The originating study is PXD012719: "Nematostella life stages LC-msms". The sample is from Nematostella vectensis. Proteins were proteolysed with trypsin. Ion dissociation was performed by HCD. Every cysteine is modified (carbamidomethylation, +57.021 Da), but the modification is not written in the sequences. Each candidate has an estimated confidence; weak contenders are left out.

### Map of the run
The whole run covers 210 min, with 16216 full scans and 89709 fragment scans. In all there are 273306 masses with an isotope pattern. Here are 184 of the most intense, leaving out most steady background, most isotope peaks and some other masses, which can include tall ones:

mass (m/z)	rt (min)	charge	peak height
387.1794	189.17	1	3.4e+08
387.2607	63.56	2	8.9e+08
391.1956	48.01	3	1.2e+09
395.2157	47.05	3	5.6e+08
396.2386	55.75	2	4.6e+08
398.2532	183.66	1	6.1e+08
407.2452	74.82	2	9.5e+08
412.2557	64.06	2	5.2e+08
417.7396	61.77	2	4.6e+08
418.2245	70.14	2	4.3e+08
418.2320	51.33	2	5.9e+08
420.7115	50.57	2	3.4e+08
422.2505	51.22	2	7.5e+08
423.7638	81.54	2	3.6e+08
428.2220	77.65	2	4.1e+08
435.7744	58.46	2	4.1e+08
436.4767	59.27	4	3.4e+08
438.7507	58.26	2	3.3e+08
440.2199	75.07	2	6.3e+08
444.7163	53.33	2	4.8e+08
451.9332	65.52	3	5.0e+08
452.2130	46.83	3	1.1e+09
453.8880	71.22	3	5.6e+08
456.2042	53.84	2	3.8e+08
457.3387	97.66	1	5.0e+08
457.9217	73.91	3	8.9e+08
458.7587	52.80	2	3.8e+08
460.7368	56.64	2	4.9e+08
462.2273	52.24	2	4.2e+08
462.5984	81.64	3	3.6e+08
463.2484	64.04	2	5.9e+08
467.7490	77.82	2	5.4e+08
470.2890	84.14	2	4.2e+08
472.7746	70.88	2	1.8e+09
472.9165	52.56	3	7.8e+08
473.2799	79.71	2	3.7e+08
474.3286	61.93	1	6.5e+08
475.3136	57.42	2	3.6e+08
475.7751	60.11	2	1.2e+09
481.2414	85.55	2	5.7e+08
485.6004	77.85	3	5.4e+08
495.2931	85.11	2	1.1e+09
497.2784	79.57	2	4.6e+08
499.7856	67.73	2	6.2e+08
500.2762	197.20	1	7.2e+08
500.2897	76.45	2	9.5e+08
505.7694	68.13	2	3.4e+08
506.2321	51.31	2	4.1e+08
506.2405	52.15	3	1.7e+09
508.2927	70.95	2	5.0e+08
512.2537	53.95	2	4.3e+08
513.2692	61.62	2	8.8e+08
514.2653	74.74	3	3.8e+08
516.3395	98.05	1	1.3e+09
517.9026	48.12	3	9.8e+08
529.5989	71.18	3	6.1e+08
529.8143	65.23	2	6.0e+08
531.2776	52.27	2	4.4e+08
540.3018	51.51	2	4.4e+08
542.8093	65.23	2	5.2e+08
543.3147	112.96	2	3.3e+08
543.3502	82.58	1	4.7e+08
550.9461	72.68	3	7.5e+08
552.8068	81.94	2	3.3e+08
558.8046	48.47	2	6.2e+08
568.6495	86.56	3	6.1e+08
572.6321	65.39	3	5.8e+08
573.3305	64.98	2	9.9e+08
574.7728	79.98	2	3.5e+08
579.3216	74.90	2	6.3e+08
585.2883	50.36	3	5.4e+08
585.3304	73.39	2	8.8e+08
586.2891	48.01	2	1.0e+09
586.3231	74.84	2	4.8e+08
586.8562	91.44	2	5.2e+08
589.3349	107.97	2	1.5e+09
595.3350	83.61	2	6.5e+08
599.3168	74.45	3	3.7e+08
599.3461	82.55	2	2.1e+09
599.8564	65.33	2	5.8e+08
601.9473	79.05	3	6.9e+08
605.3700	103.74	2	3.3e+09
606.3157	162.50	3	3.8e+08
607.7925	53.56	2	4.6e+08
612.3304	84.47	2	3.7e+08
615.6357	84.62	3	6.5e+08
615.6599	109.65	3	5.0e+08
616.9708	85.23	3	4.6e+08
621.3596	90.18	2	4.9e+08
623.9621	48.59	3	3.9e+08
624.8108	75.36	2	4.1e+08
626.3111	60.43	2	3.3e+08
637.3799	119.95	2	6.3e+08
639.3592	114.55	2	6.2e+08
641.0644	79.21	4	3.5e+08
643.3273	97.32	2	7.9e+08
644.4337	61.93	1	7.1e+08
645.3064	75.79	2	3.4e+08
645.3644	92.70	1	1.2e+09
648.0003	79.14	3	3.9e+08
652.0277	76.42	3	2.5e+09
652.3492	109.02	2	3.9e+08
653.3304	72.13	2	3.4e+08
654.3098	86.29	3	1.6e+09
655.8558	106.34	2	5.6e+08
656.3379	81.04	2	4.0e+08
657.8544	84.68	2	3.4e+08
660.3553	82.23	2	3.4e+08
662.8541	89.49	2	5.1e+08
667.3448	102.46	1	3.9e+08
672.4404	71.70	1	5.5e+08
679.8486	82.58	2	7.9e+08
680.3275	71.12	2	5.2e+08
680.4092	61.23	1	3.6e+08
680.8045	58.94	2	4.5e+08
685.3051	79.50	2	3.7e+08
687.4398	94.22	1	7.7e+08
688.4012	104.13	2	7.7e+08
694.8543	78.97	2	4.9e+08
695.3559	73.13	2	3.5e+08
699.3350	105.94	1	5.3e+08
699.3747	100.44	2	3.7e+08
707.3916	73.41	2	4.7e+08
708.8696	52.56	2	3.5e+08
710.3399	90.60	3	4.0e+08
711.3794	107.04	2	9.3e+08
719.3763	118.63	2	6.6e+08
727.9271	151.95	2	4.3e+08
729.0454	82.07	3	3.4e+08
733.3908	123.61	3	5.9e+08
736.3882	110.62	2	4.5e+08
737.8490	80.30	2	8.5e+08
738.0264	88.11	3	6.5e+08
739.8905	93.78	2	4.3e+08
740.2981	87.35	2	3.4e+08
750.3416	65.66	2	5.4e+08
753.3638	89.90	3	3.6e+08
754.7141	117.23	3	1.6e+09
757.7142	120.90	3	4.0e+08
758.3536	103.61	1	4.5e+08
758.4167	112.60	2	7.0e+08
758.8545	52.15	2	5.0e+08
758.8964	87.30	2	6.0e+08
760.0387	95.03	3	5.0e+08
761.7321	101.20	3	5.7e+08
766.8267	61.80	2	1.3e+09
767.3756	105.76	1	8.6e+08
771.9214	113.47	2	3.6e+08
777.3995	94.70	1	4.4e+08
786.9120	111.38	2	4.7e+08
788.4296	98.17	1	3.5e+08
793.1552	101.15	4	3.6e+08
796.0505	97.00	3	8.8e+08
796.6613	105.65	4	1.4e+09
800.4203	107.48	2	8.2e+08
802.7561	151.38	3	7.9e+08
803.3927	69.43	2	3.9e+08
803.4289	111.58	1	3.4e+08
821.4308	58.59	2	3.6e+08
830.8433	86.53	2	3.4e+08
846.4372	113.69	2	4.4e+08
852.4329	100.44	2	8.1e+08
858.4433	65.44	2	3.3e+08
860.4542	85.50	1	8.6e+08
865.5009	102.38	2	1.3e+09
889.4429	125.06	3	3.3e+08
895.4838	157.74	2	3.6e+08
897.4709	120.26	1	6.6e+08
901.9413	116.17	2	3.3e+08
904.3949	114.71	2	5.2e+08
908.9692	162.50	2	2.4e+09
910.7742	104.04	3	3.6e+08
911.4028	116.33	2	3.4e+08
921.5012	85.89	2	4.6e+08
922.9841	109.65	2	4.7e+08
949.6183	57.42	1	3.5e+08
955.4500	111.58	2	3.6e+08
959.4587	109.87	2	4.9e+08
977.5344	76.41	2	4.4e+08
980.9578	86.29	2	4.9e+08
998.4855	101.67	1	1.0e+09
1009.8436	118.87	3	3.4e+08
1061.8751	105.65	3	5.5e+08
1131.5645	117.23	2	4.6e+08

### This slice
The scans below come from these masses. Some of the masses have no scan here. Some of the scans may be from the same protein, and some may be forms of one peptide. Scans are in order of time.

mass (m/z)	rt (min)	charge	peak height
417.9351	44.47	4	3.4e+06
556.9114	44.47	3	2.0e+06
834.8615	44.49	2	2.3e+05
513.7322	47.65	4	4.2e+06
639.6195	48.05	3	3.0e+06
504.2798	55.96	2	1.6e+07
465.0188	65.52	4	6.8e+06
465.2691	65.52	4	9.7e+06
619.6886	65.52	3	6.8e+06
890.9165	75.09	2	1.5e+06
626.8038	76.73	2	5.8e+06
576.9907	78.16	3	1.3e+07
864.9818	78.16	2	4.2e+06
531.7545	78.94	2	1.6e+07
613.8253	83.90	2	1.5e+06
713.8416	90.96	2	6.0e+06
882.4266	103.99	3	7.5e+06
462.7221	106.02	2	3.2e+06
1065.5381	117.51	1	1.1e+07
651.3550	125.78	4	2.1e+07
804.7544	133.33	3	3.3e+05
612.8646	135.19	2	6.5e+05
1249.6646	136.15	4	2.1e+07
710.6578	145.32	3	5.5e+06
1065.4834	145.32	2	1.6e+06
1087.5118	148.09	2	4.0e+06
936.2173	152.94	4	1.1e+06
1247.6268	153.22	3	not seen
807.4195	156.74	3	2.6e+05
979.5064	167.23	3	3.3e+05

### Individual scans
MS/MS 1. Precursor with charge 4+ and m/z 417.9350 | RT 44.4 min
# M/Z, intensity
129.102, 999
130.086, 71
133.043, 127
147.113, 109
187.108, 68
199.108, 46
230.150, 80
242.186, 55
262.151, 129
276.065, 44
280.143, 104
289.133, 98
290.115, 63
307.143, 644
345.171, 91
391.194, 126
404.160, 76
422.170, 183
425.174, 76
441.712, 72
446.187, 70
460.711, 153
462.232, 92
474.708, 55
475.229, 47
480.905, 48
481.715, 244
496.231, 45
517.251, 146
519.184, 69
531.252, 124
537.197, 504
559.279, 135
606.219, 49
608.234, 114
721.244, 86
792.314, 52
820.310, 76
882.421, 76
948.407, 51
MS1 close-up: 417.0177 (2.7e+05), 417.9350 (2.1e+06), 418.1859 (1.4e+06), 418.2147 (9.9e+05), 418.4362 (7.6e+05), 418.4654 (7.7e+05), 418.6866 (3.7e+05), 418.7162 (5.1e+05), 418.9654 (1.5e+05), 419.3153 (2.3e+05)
Best candidate: IKDSDCKDVADDCK (99%)
Source protein: Nematocyst expressed protein 3 (v1g238654, A7RJ12)
Labelled peaks: 129.102 is y1-H2O, 130.086 is y1-NH3, 133.043 is immonium C(cam), 147.113 is y1, 242.186 is b2, 276.065 is DC internal, 289.133 is y2-H2O, 290.115 is y2-NH3, 307.143 is y2, 404.160 is y3-H2O, 422.170 is y3, 446.187 is KDSD internal, 481.715 is b8^2+, 519.184 is y4-H2O, 531.252 is b9^2+, 537.197 is y4, 608.234 is y5

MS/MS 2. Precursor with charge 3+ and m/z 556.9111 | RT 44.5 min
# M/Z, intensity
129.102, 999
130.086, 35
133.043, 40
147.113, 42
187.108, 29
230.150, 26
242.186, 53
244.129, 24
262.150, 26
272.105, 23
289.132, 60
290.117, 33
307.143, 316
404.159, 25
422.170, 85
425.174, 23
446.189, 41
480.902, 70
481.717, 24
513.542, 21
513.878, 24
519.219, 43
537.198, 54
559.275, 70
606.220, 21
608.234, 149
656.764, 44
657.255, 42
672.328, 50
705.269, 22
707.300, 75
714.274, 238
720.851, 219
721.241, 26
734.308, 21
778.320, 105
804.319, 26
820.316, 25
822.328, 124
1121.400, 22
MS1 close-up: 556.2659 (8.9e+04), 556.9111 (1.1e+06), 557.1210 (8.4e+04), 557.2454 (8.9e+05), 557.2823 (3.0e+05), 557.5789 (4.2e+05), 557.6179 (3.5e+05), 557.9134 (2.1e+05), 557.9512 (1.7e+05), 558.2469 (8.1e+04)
The same neutral mass as scan 1, in a different charge state and at about the same time. Recurring here: that scan's b2, b8^2+, y1, y2, y3, y4 and y5.
Best candidate: IKDSDCKDVADDCK (99%)
Source protein: Nematocyst expressed protein 3 (v1g238654, A7RJ12)
Labelled peaks: 129.102 is y1-H2O, 130.086 is y1-NH3, 133.043 is immonium C(cam), 147.113 is y1, 242.186 is b2, 244.129 is KD internal, 289.132 is y2-H2O, 290.117 is y2-NH3, 307.143 is y2, 404.159 is y3-H2O, 422.170 is y3, 446.189 is KDSD internal, 481.717 is b8^2+, 519.219 is y13^3+, 537.198 is y4, 559.275 is b5, 608.234 is y5, 656.764 is y11^2+, 705.269 is y12-H2O^2+, 707.300 is y6, 714.274 is y12^2+, 778.320 is y13^2+, 804.319 is y7-H2O, 822.328 is y7

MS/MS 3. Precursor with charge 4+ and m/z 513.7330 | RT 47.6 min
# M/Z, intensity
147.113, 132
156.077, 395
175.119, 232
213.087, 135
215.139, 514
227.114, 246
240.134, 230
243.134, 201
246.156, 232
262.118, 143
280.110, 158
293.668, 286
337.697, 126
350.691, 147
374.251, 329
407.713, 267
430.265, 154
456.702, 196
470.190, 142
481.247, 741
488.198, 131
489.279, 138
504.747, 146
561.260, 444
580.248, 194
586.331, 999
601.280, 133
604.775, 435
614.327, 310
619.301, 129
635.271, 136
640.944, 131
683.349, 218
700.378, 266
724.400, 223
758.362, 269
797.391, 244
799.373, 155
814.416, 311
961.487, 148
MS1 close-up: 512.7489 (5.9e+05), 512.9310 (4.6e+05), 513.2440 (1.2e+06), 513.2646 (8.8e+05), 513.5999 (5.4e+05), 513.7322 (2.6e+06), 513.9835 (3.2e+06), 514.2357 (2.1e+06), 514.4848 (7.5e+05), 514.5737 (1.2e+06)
Best candidate: LEKDDENSCFNNPDKAR (99%)
Source protein: Nematocyst expressed protein 3 (v1g238654, A7RJ12)
Labelled peaks: 175.119 is y1, 213.087 is PD internal, 215.139 is a2, 243.134 is b2, 246.156 is y2, 262.118 is FN internal, 293.668 is y5^2+, 350.691 is y6^2+, 374.251 is y3, 407.713 is y7^2+, 481.247 is y8^2+, 488.198 is EKDD internal, 489.279 is y4, 561.260 is y9^2+, 586.331 is y5, 601.280 is b5, 604.775 is y10^2+, 683.349 is y6-NH3, 700.378 is y6, 797.391 is y7-NH3, 814.416 is y7, 961.487 is y8

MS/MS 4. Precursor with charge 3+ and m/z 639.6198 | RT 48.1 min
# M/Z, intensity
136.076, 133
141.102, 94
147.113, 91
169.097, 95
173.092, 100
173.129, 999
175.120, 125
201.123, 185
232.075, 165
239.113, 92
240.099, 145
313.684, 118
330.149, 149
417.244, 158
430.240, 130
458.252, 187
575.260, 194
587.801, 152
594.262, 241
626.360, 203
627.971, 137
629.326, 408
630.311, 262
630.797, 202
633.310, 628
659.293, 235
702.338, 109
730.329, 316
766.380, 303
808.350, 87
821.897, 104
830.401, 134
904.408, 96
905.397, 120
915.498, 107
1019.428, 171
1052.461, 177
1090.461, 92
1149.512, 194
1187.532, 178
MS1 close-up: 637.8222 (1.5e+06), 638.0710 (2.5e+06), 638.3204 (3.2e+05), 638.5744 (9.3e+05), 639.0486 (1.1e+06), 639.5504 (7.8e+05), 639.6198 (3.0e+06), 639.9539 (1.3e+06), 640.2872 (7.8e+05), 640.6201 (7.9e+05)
Best candidate: KAAGCNGAPADSDTYYQK (90%)
Source protein: Tetraspanin (NEMVEDRAFT_v1g233307, A7SK24)
Labelled peaks: 136.076 is immonium Y, 147.113 is y1, 330.149 is b7^2+, 594.262 is y10^2+, 659.293 is b7, 702.338 is y5, 730.329 is b8, 904.408 is y7, 1019.428 is y8, 1090.461 is y9, 1187.532 is y10

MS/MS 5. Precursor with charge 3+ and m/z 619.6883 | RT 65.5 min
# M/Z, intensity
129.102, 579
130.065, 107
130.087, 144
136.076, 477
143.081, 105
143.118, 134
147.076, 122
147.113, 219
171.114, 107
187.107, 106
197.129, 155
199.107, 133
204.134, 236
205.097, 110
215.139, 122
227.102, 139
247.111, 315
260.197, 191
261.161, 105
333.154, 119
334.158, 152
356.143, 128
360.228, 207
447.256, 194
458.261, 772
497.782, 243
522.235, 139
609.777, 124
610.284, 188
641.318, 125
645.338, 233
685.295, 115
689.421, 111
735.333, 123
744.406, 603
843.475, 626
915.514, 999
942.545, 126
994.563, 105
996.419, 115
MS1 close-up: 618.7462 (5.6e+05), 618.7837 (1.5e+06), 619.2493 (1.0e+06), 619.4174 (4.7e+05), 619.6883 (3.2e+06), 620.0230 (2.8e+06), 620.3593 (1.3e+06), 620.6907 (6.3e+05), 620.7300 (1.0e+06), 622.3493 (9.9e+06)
Best candidate: KSCIVGVVVPEETALKK (90%)
Source protein: Long-chain-fatty-acid--CoA ligase (NEMVEDRAFT_v1g239941, A7RQC0)
Labelled peaks: 129.102 is y1-H2O, 130.087 is y1-NH3, 147.113 is y1, 197.129 is VP internal, 199.107 is b2-NH3, 227.102 is PE internal, 356.143 is PEE internal, 458.261 is y8^2+, 641.318 is PEETAL internal, 645.338 is b6, 689.421 is y6, 744.406 is b7, 843.475 is b8, 915.514 is y8, 942.545 is b9

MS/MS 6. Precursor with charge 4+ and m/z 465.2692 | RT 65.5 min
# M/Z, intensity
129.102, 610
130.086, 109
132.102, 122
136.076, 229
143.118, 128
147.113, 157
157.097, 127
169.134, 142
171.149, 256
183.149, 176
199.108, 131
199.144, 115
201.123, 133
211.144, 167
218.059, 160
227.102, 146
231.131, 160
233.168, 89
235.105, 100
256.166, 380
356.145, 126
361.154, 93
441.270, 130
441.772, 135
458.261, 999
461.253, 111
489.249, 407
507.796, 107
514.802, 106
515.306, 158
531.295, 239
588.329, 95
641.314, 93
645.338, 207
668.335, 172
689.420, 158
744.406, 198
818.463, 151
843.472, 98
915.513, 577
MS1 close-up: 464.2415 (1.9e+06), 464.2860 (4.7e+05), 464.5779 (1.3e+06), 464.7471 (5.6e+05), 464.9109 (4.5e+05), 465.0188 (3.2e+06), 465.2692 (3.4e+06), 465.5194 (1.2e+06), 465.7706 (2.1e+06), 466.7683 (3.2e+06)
Best candidate: KSCIVGVVVPEETALKK isolated at M+1 (99%)
Source protein: Long-chain-fatty-acid--CoA ligase (NEMVEDRAFT_v1g239941, A7RQC0)
Labelled peaks: 129.102 is y1-H2O, 130.086 is y1-NH3, 147.113 is y1, 157.097 is VG internal, 171.149 is VV-CO internal, 199.108 is b2-NH3, 199.144 is VV internal, 227.102 is PE internal, 256.166 is VGV internal, 356.145 is PEE internal, 361.154 is SCI internal, 458.261 is y8^2+, 461.253 is a4, 489.249 is b4, 507.796 is y9^2+, 641.314 is PEETAL internal, 645.338 is b6, 689.420 is y6, 744.406 is b7, 818.463 is y7, 843.472 is b8, 915.513 is y8

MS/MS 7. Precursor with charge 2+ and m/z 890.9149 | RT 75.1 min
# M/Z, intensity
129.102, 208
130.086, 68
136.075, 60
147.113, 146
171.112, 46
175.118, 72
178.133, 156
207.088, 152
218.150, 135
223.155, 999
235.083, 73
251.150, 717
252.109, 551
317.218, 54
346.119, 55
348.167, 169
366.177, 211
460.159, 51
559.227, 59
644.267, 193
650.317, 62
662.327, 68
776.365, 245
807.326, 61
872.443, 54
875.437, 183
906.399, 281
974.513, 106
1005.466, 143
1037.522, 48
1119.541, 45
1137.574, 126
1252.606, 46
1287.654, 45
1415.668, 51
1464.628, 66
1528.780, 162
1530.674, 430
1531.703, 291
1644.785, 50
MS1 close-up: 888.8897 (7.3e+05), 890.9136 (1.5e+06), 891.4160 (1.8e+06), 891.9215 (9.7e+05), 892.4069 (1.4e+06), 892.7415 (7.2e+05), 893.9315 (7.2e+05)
Best candidate: HIDYDYVVNCANVAK (90%)
Source protein: Protein HTATIP2 (NEMVEDRAFT_v1g244837, A7SF50)
Labelled peaks: 129.102 is y1-H2O, 130.086 is y1-NH3, 136.075 is immonium Y, 147.113 is y1, 171.112 is VA internal, 218.150 is y2, 223.155 is a2, 251.150 is b2, 317.218 is y3, 346.119 is NCA internal, 348.167 is b3-H2O, 366.177 is b3, 460.159 is NCAN internal, 644.267 is b5, 662.327 is y6, 776.365 is y7, 807.326 is b6, 875.437 is y8, 906.399 is b7, 974.513 is y9, 1005.466 is b8, 1137.574 is y10, 1252.606 is y11, 1415.668 is y12, 1464.628 is b12, 1530.674 is y13

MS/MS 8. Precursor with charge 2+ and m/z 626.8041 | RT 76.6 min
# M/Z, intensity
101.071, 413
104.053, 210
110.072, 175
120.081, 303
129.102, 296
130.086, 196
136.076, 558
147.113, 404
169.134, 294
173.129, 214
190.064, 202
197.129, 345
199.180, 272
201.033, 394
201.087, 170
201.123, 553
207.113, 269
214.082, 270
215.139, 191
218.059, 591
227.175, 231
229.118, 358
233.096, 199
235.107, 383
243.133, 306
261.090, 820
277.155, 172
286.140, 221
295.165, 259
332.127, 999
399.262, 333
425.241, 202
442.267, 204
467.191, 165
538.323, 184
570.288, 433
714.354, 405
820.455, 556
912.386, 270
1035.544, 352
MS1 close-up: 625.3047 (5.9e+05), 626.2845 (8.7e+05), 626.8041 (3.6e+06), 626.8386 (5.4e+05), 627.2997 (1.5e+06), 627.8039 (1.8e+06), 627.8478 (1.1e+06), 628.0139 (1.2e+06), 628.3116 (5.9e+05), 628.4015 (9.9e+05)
Best candidate: GCSQGLQDFIK (90%)
Source protein: Tetraspanin (NEMVEDRAFT_v1g233307, A7SK24)
Labelled peaks: 101.071 is immonium Q, 120.081 is immonium F, 129.102 is y1-H2O, 130.086 is y1-NH3, 147.113 is y1, 190.064 is a2, 218.059 is b2, 820.455 is y7, 1035.544 is y9

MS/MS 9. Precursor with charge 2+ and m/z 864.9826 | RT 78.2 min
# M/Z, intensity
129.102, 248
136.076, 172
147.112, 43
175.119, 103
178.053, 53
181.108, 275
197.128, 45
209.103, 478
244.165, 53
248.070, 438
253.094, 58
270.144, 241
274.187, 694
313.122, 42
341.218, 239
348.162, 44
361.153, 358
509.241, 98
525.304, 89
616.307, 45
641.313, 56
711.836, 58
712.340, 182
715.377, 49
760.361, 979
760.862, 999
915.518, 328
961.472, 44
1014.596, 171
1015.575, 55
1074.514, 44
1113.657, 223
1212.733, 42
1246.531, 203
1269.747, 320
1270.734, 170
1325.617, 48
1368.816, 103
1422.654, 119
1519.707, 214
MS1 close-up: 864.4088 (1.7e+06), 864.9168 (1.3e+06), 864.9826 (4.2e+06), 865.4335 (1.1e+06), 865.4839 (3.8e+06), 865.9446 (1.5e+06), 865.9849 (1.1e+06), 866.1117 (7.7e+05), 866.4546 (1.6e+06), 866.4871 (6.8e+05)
Against scan 5, this peptide measures about 128.09 Da lighter. Recurring here: that scan's y1 and y8. Shifted by that mass: that scan's b7 to 616.307 (b6 here), b8 to 715.377 (b7 here).
Best candidate: SCIVGVVVPEETALKK (99%)
Source protein: Long-chain-fatty-acid--CoA ligase (NEMVEDRAFT_v1g239941, A7RQC0)
Labelled peaks: 129.102 is y1-H2O, 147.112 is y1, 248.070 is b2, 361.153 is b3, 616.307 is b6, 641.313 is PEETAL internal, 715.377 is b7, 915.518 is y8, 1014.596 is y9, 1113.657 is y10, 1212.733 is y11, 1269.747 is y12, 1368.816 is y13

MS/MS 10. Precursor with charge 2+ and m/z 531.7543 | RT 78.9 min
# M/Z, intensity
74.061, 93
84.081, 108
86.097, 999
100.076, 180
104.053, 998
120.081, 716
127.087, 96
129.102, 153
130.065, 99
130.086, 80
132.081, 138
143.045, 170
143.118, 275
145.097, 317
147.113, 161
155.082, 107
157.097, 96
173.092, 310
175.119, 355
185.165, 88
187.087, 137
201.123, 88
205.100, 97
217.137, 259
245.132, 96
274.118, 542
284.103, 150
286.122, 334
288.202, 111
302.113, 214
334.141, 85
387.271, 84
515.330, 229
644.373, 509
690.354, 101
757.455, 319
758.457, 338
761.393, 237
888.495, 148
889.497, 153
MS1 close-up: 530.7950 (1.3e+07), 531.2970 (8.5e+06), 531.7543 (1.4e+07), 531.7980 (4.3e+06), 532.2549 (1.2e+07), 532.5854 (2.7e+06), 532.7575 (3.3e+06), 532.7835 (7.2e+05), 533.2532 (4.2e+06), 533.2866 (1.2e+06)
Best candidate: DWANTAWAK (90%)
Source protein: Tetraspanin (NEMVEDRAFT_v1g233307, A7SK24)
Labelled peaks: 74.061 is immonium T, 84.081 is immonium K-NH3, 129.102 is y1-H2O, 130.086 is y1-NH3, 147.113 is y1, 201.123 is y2-NH3, 274.118 is a2, 284.103 is b2-H2O, 302.113 is b2, 690.354 is y6, 761.393 is y7

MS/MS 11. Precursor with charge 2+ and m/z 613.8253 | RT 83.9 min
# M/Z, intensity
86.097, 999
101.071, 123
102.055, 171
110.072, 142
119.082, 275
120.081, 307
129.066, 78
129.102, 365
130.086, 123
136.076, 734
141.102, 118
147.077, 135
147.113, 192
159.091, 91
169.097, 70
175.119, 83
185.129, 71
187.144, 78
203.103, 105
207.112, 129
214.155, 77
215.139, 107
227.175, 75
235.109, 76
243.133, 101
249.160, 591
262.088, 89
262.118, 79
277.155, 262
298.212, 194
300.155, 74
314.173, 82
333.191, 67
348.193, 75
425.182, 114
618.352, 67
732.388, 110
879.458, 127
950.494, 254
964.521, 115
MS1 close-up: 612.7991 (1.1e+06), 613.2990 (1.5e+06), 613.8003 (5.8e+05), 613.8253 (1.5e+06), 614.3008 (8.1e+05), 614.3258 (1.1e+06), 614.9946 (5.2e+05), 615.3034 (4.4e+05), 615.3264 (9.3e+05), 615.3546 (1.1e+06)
Best candidate: LYAFNSGDLVK (99%)
Source protein: 26S proteasome non-ATPase regulatory subunit 13 (NEMVEDRAFT_v1g79078, A7RF73)
Labelled peaks: 86.097 is immonium L/I, 120.081 is immonium F, 129.102 is y1-H2O, 130.086 is y1-NH3, 136.076 is immonium Y, 147.113 is y1, 207.112 is YA-CO internal, 235.109 is YA internal, 249.160 is a2, 262.118 is FN internal, 277.155 is b2, 348.193 is b3, 618.352 is y6, 732.388 is y7, 879.458 is y8, 950.494 is y9

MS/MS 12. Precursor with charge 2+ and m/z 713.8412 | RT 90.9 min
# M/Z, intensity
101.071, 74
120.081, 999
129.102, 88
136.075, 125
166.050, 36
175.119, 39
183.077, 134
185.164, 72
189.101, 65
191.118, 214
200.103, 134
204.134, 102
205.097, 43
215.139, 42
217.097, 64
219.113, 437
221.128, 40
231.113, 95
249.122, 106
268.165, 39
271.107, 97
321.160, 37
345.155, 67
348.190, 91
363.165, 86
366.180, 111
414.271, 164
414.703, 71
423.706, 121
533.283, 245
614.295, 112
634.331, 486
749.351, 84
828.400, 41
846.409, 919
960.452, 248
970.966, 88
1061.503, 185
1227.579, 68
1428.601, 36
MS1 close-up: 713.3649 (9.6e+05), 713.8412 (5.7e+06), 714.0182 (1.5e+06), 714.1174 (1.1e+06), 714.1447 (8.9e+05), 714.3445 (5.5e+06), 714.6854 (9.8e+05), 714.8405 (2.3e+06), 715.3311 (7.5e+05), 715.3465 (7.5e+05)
Best candidate: FAFTNPDTPFNR (99%)
Source protein: Nicotinamide N-methyltransferase (NEMVEDRAFT_v1g209258, A7SAG4)
Labelled peaks: 120.081 is immonium F, 175.119 is y1, 191.118 is a2, 219.113 is b2, 221.128 is FT-CO internal, 231.113 is FT-H2O internal, 249.122 is FT internal, 345.155 is FTN-H2O internal, 363.165 is FTN internal, 366.180 is b3, 414.703 is y7-H2O^2+, 423.706 is y7^2+, 533.283 is y4, 634.331 is y5, 749.351 is y6, 828.400 is y7-H2O, 846.409 is y7, 960.452 is y8, 1061.503 is y9

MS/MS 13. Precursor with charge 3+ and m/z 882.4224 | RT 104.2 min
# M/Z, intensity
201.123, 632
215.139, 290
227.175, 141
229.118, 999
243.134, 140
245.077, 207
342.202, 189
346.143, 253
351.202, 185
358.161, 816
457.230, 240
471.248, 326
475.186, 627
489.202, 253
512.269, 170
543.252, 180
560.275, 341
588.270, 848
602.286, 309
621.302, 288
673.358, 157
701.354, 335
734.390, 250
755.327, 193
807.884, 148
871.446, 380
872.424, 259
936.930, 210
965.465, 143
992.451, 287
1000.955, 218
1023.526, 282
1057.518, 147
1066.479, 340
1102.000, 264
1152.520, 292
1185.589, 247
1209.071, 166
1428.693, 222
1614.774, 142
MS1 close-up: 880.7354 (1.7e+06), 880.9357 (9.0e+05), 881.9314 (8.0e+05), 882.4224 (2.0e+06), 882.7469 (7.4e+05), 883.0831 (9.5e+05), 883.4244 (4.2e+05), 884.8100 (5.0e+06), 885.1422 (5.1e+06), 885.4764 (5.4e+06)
Best candidate: VELTAMQEEWDQNSLHLCNSIK (90%)
Source protein: Pinin (NEMVEDRAFT_v1g232373, A7RWZ2)
Labelled peaks: 201.123 is a2, 215.139 is LT internal, 229.118 is b2, 243.134 is EL internal, 342.202 is b3, 621.302 is y5, 734.390 is y6, 807.884 is y13^2+, 871.446 is y7, 936.930 is y15^2+, 992.451 is y16-NH3^2+, 1000.955 is y16^2+, 1066.479 is y17^2+, 1102.000 is y18^2+, 1152.520 is y19^2+, 1185.589 is y10, 1209.071 is y20^2+, 1428.693 is y12, 1614.774 is y13

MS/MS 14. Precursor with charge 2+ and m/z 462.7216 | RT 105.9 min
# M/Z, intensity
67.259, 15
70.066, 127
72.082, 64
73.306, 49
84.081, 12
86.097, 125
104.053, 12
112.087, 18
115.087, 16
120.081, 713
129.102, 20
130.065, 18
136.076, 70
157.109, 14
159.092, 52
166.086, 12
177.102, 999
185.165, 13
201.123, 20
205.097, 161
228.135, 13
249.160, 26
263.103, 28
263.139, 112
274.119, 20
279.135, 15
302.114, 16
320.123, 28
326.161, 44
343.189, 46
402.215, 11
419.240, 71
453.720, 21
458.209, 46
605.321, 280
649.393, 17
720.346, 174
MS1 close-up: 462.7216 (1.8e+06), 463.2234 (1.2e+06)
Best candidate: GFDWRPF (98%)
Source protein: Nicotinamide N-methyltransferase (NEMVEDRAFT_v1g209258, A7SAG4)
Labelled peaks: 70.066 is immonium P, 112.087 is immonium R-NH3, 120.081 is immonium F, 159.092 is immonium W, 166.086 is y1, 177.102 is a2, 205.097 is b2, 263.103 is FD internal, 263.139 is y2, 302.114 is b3-H2O, 320.123 is b3, 343.189 is WR internal, 402.215 is y3-NH3, 419.240 is y3, 453.720 is p-H2O^2+, 605.321 is y4, 720.346 is y5

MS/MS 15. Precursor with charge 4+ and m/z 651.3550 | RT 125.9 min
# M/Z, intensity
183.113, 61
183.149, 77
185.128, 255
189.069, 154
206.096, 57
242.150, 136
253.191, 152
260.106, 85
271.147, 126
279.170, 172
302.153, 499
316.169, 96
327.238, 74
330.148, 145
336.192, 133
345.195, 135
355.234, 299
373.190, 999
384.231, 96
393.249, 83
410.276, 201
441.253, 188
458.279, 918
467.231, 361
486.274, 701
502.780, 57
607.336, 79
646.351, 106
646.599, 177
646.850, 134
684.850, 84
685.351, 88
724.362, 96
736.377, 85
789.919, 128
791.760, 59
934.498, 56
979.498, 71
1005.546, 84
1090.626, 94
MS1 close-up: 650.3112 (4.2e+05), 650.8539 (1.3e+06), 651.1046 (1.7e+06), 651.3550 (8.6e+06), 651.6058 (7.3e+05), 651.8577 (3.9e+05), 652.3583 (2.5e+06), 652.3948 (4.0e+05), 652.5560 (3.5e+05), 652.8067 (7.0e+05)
Best candidate: QVIDREPLAPIFELDKEFVWR isolated at M+2 (90%)
Source protein: phosphatidylinositol 3-kinase (NEMVEDRAFT_v1g242402, A7S2J3)
Labelled peaks: 502.780 is b9-H2O^2+, 607.336 is y4, 646.351 is p-H2O^4+, 646.599 is p-NH3^4+, 646.850 is p-NH3^4+ isotope, 684.850 is y10^2+, 685.351 is y10^2+ isotope, 724.362 is b6-NH3, 736.377 is y5, 789.919 is y12^2+, 791.760 is y19^3+, 934.498 is b8-NH3, 979.498 is y7

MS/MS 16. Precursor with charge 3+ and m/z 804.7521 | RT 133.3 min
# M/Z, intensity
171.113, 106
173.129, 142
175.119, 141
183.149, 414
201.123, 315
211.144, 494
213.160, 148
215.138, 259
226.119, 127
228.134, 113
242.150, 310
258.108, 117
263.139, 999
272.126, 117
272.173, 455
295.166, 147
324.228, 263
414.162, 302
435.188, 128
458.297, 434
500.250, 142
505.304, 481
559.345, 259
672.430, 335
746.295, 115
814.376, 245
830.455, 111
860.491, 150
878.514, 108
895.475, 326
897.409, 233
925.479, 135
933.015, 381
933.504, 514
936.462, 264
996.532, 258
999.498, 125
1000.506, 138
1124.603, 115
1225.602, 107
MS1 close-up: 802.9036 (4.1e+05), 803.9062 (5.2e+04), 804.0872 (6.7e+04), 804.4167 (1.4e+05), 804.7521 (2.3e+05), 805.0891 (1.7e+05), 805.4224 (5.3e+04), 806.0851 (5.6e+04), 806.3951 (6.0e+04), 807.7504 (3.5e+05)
Best candidate: [+43.0058]-DIYLHPDPFTVDNGLLTPTLK (40%) / something unlisted (60%)
Source protein: Long-chain-fatty-acid--CoA ligase (NEMVEDRAFT_v1g239941, A7RQC0), if the peptide is right
Labelled peaks: 272.126 is b2, 435.188 is b3, 458.297 is y4, 559.345 is y5, 672.430 is y6, 814.376 is b14^2+, 897.409 is b7

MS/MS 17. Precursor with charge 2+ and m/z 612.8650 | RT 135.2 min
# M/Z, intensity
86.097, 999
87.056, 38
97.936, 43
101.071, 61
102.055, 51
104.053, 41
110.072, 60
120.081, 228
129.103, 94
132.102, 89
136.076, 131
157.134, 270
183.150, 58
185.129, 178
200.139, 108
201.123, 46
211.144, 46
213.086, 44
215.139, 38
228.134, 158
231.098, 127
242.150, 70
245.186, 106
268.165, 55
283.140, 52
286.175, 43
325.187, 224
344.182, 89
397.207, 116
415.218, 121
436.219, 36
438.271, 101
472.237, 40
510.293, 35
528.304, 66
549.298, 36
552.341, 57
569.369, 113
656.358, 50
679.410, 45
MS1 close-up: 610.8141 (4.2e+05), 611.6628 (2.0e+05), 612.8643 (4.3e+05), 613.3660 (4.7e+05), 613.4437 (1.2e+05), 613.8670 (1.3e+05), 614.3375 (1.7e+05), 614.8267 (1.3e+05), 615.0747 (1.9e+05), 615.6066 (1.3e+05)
Best candidate: AITEIQPLNLL (99%)
Source protein: Serine/threonine protein phosphatase 2A regulatory subunit (NEMVEDRAFT_v1g159439, A7RJB0)
Labelled peaks: 86.097 is immonium L/I, 87.056 is immonium N, 101.071 is immonium Q, 102.055 is immonium E, 132.102 is y1, 157.134 is a2, 183.150 is PL-CO internal, 185.129 is b2, 200.139 is LN-CO internal, 211.144 is PL internal, 213.086 is TE-H2O internal, 215.139 is IT internal, 228.134 is LN internal, 231.098 is TE internal, 242.150 is IQ internal, 245.186 is y2, 268.165 is b3-H2O, 286.175 is b3, 325.187 is PLN internal, 344.182 is ITE internal, 397.207 is b4-H2O, 415.218 is b4, 438.271 is PLNL internal, 472.237 is TEIQ internal, 510.293 is b5-H2O, 528.304 is b5, 552.341 is y5-NH3, 569.369 is y5, 656.358 is b6

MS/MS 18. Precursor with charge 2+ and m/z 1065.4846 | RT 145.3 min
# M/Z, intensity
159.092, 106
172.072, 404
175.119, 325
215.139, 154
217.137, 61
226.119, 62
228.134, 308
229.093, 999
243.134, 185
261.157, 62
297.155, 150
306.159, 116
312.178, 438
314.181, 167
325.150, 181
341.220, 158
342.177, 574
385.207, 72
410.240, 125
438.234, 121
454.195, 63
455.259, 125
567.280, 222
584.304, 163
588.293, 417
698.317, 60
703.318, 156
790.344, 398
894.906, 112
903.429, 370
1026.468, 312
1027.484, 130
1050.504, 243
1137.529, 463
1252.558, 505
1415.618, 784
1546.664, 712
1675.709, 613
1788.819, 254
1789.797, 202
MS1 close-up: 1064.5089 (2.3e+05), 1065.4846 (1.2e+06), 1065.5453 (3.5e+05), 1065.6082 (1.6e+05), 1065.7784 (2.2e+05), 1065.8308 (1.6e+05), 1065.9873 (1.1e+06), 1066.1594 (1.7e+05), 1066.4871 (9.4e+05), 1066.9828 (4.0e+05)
Best candidate: NGGLLEMYDSFLSDFEHR (99%)
Source protein: 26S proteasome non-ATPase regulatory subunit 13 (NEMVEDRAFT_v1g79078, A7RF73)
Labelled peaks: 172.072 is b2, 175.119 is y1, 215.139 is LE-CO internal, 228.134 is GGL internal, 229.093 is b3, 243.134 is LE internal, 312.178 is y2, 314.181 is a4, 325.150 is b4-NH3, 341.220 is GGLL internal, 342.177 is b4, 438.234 is b5-NH3, 455.259 is b5, 567.280 is b6-NH3, 584.304 is b6, 588.293 is y4, 698.317 is b7-NH3, 703.318 is y5, 790.344 is y6, 894.906 is y14^2+, 903.429 is y7, 1050.504 is y8, 1137.529 is y9, 1252.558 is y10, 1415.618 is y11, 1546.664 is y12, 1675.709 is y13, 1788.819 is y14

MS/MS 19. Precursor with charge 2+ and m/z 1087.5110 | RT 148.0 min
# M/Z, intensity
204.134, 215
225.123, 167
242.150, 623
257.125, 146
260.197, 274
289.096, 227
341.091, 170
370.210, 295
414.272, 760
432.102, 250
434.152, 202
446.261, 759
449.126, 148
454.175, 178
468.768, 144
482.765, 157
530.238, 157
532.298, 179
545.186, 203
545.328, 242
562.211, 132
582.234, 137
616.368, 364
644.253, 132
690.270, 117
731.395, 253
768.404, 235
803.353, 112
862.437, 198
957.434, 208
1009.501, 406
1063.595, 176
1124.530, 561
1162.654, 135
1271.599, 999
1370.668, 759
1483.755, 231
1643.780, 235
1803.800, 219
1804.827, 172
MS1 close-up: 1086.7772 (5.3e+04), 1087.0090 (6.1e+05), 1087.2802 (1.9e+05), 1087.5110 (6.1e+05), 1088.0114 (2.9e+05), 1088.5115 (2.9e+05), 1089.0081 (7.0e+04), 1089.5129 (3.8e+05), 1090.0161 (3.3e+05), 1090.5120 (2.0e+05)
Best candidate: LQQCCIVFDFMDAVGELK isolated at M+1 (99%)
Source protein: Serine/threonine protein phosphatase 2A regulatory subunit (NEMVEDRAFT_v1g159439, A7RJB0)
Labelled peaks: 225.123 is b2-NH3, 242.150 is b2, 257.125 is QQ internal, 260.197 is y2, 289.096 is QC internal, 370.210 is b3, 434.152 is CCI internal, 446.261 is y4, 449.126 is QCC internal, 530.238 is b4, 545.328 is y5, 562.211 is QCCI internal, 616.368 is y6, 690.270 is b5, 731.395 is y7, 803.353 is b6, 862.437 is y8, 957.434 is y16-H2O^2+, 1009.501 is y9, 1124.530 is y10, 1271.599 is y11, 1370.668 is y12, 1483.755 is y13, 1643.780 is y14, 1803.800 is y15

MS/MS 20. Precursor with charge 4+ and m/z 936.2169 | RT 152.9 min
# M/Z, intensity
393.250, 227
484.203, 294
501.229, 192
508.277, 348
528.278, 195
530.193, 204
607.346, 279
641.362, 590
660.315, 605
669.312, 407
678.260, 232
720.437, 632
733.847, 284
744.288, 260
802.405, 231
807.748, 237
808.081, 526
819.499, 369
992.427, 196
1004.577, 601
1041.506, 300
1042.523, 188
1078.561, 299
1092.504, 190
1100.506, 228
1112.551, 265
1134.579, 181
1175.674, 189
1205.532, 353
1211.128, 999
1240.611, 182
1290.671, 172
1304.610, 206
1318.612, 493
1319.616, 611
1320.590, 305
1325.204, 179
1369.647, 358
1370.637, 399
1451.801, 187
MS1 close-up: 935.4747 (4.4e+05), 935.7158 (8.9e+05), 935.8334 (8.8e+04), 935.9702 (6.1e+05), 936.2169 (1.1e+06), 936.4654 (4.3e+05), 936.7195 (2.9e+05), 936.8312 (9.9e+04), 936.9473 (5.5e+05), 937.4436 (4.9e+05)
Best candidate: MSCEAVKDAVGGLPGMEDVDKVEFGLGQVLVDFVK isolated at M+3 (90%)
Source protein: Nicotinamide N-methyltransferase (NEMVEDRAFT_v1g209258, A7SAG4)
Labelled peaks: 393.250 is y3, 508.277 is y4, 530.193 is PGMED internal, 607.346 is y5, 678.260 is b6, 720.437 is y6, 807.748 is y22^3+, 808.081 is y22^3+ isotope, 819.499 is y7, 992.427 is b9, 1004.577 is y9, 1205.532 is b12, 1211.128 is y22^2+, 1318.612 is b13, 1319.616 is b13 isotope

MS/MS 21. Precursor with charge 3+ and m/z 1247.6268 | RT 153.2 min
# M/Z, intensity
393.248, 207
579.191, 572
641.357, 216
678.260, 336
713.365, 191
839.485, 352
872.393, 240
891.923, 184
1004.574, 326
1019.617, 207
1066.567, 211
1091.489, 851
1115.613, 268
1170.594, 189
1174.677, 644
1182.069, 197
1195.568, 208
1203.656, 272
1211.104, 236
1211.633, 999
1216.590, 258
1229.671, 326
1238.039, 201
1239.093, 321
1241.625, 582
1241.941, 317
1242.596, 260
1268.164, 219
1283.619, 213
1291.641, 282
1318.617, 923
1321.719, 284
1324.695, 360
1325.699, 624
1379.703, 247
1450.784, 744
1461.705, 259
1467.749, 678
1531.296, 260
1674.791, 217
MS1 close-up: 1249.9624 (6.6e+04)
Best candidate: MSCEAVKDAVGGLPGMEDVDKVEFGLGQVLVDFVK isolated at M+2 (90%)
Source protein: Nicotinamide N-methyltransferase (NEMVEDRAFT_v1g209258, A7SAG4)
Labelled peaks: 393.248 is y3, 579.191 is b5, 678.260 is b6, 839.485 is y15^2+, 1004.574 is y9, 1091.489 is b10, 1174.677 is y11, 1211.104 is y22^2+, 1318.617 is b13, 1324.695 is y25^2+, 1450.784 is y13, 1531.296 is y29^2+

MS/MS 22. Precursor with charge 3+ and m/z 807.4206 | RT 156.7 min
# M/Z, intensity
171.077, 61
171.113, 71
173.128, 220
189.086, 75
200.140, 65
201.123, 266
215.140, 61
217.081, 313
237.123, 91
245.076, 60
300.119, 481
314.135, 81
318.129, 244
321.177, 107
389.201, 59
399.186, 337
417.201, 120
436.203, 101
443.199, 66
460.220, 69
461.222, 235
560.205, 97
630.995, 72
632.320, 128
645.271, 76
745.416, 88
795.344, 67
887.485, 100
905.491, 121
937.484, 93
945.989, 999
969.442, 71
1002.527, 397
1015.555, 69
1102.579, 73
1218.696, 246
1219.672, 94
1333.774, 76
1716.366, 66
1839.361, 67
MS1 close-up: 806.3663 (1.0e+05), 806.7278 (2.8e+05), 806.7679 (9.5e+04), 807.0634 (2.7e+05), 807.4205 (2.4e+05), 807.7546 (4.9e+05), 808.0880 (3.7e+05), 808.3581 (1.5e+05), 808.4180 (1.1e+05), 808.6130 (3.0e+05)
Best candidate: TDTVLPSDEMLSLIDKLIDSSK (90%)
Source protein: Mevalonate kinase (NEMVEDRAFT_v1g245688, A7SJK4)
Labelled peaks: 173.128 is TV-CO internal, 189.086 is a2, 201.123 is TV internal, 217.081 is b2, 245.076 is DE internal, 300.119 is b3-H2O, 318.129 is b3, 321.177 is y3, 389.201 is a4, 399.186 is b4-H2O, 417.201 is b4, 436.203 is y4, 560.205 is PSDEM internal, 887.485 is y8-H2O, 905.491 is y8, 937.484 is y17-NH3^2+, 945.989 is y17^2+, 1002.527 is y18^2+, 1102.579 is y20^2+, 1218.696 is y11

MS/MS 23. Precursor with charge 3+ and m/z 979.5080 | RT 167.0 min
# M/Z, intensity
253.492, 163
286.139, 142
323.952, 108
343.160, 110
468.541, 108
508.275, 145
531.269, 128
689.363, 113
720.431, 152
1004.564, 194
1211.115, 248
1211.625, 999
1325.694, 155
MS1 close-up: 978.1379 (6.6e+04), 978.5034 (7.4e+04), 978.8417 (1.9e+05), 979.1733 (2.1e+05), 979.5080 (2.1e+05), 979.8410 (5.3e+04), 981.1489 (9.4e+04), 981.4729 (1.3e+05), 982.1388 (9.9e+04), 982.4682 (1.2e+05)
Best candidate: DAVGGLPGMEDVDKVEFGLGQVLVDFVK isolated at M+3 (60%) / something unlisted (40%)
Source protein: Nicotinamide N-methyltransferase (NEMVEDRAFT_v1g209258, A7SAG4), if the peptide is right
Labelled peaks: 286.139 is b3, 343.160 is b4, 508.275 is y4, 720.431 is y6, 1211.115 is y22^2+, 1211.625 is y22^2+ isotope

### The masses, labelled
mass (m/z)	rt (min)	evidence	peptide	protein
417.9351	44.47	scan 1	IKDSDCKDVADDCK	v1g238654
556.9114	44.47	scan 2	IKDSDCKDVADDCK	v1g238654
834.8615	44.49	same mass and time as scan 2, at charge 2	IKDSDCKDVADDCK	v1g238654
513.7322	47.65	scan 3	LEKDDENSCFNNPDKAR	v1g238654
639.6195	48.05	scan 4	KAAGCNGAPADSDTYYQK	Tetraspanin (A7SK24)
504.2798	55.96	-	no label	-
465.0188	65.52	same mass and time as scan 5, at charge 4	KSCIVGVVVPEETALKK	Long-chain-fatty-acid--CoA ligase (A7RQC0)
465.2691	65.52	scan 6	KSCIVGVVVPEETALKK isolated at M+1	Long-chain-fatty-acid--CoA ligase (A7RQC0)
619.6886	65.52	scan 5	KSCIVGVVVPEETALKK	Long-chain-fatty-acid--CoA ligase (A7RQC0)
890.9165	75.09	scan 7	HIDYDYVVNCANVAK	Protein HTATIP2 (A7SF50)
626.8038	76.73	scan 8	GCSQGLQDFIK	Tetraspanin (A7SK24)
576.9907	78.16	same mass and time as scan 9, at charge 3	SCIVGVVVPEETALKK	Long-chain-fatty-acid--CoA ligase (A7RQC0)
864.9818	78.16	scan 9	SCIVGVVVPEETALKK	Long-chain-fatty-acid--CoA ligase (A7RQC0)
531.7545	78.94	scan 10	DWANTAWAK	Tetraspanin (A7SK24)
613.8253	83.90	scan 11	LYAFNSGDLVK	26S proteasome non-ATPase regulatory subunit 13 (A7RF73)
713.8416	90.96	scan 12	FAFTNPDTPFNR	Nicotinamide N-methyltransferase (A7SAG4)
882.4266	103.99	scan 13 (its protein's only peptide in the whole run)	VELTAMQEEWDQNSLHLCNSIK	Pinin (A7RWZ2) (rests on one peptide)
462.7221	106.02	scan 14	GFDWRPF	Nicotinamide N-methyltransferase (A7SAG4)
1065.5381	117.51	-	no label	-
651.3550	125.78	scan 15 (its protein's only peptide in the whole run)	QVIDREPLAPIFELDKEFVWR isolated at M+2	phosphatidylinositol 3-kinase (A7S2J3) (rests on one peptide)
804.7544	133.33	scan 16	[+43.0058]-DIYLHPDPFTVDNGLLTPTLK (only a guess)	Long-chain-fatty-acid--CoA ligase (A7RQC0), if the peptide is right
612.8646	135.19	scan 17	AITEIQPLNLL	Serine/threonine protein phosphatase 2A regulatory subunit (A7RJB0)
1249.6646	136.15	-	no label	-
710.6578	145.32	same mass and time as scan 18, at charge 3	NGGLLEMYDSFLSDFEHR	26S proteasome non-ATPase regulatory subunit 13 (A7RF73)
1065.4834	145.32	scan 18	NGGLLEMYDSFLSDFEHR	26S proteasome non-ATPase regulatory subunit 13 (A7RF73)
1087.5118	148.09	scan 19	LQQCCIVFDFMDAVGELK isolated at M+1	Serine/threonine protein phosphatase 2A regulatory subunit (A7RJB0)
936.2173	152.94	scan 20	MSCEAVKDAVGGLPGMEDVDKVEFGLGQVLVDFVK isolated at M+3	Nicotinamide N-methyltransferase (A7SAG4)
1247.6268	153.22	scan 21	MSCEAVKDAVGGLPGMEDVDKVEFGLGQVLVDFVK isolated at M+2	Nicotinamide N-methyltransferase (A7SAG4)
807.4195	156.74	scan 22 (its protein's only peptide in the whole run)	TDTVLPSDEMLSLIDKLIDSSK	Mevalonate kinase (A7SJK4) (rests on one peptide)
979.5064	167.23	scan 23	DAVGGLPGMEDVDKVEFGLGQVLVDFVK isolated at M+3 (uncertain)	Nicotinamide N-methyltransferase (A7SAG4), if the peptide is right

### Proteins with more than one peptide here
- Scans 1, 2 and 3: 2 peptides of Nematocyst expressed protein 3 (v1g238654, A7RJ12). These scans cover residues 45-58 and 63-79 of its 355 residues.
- Scans 4, 8 and 10: 3 peptides of Tetraspanin (NEMVEDRAFT_v1g233307, A7SK24). These scans cover residues 157-165 and 180-208 of its 244 residues.
- Scans 5, 6 and 9: 2 peptides of Long-chain-fatty-acid--CoA ligase (NEMVEDRAFT_v1g239941, A7RQC0). These scans cover residues 551-567 of its 655 residues. Scan 16 may belong here too.
- Scans 11 and 18: 2 peptides of 26S proteasome non-ATPase regulatory subunit 13 (NEMVEDRAFT_v1g79078, A7RF73). These scans cover residues 53-70 and 237-247 of its 376 residues.
- Scans 12, 14, 20 and 21: 3 peptides of Nicotinamide N-methyltransferase (NEMVEDRAFT_v1g209258, A7SAG4). These scans cover residues 23-34, 102-108 and 207-241 of its 279 residues. Scan 23 may belong here too.
- Scans 17 and 19: 2 peptides of Serine/threonine protein phosphatase 2A regulatory subunit (NEMVEDRAFT_v1g159439, A7RJB0). These scans cover residues 53-63 and 79-96 of its 526 residues.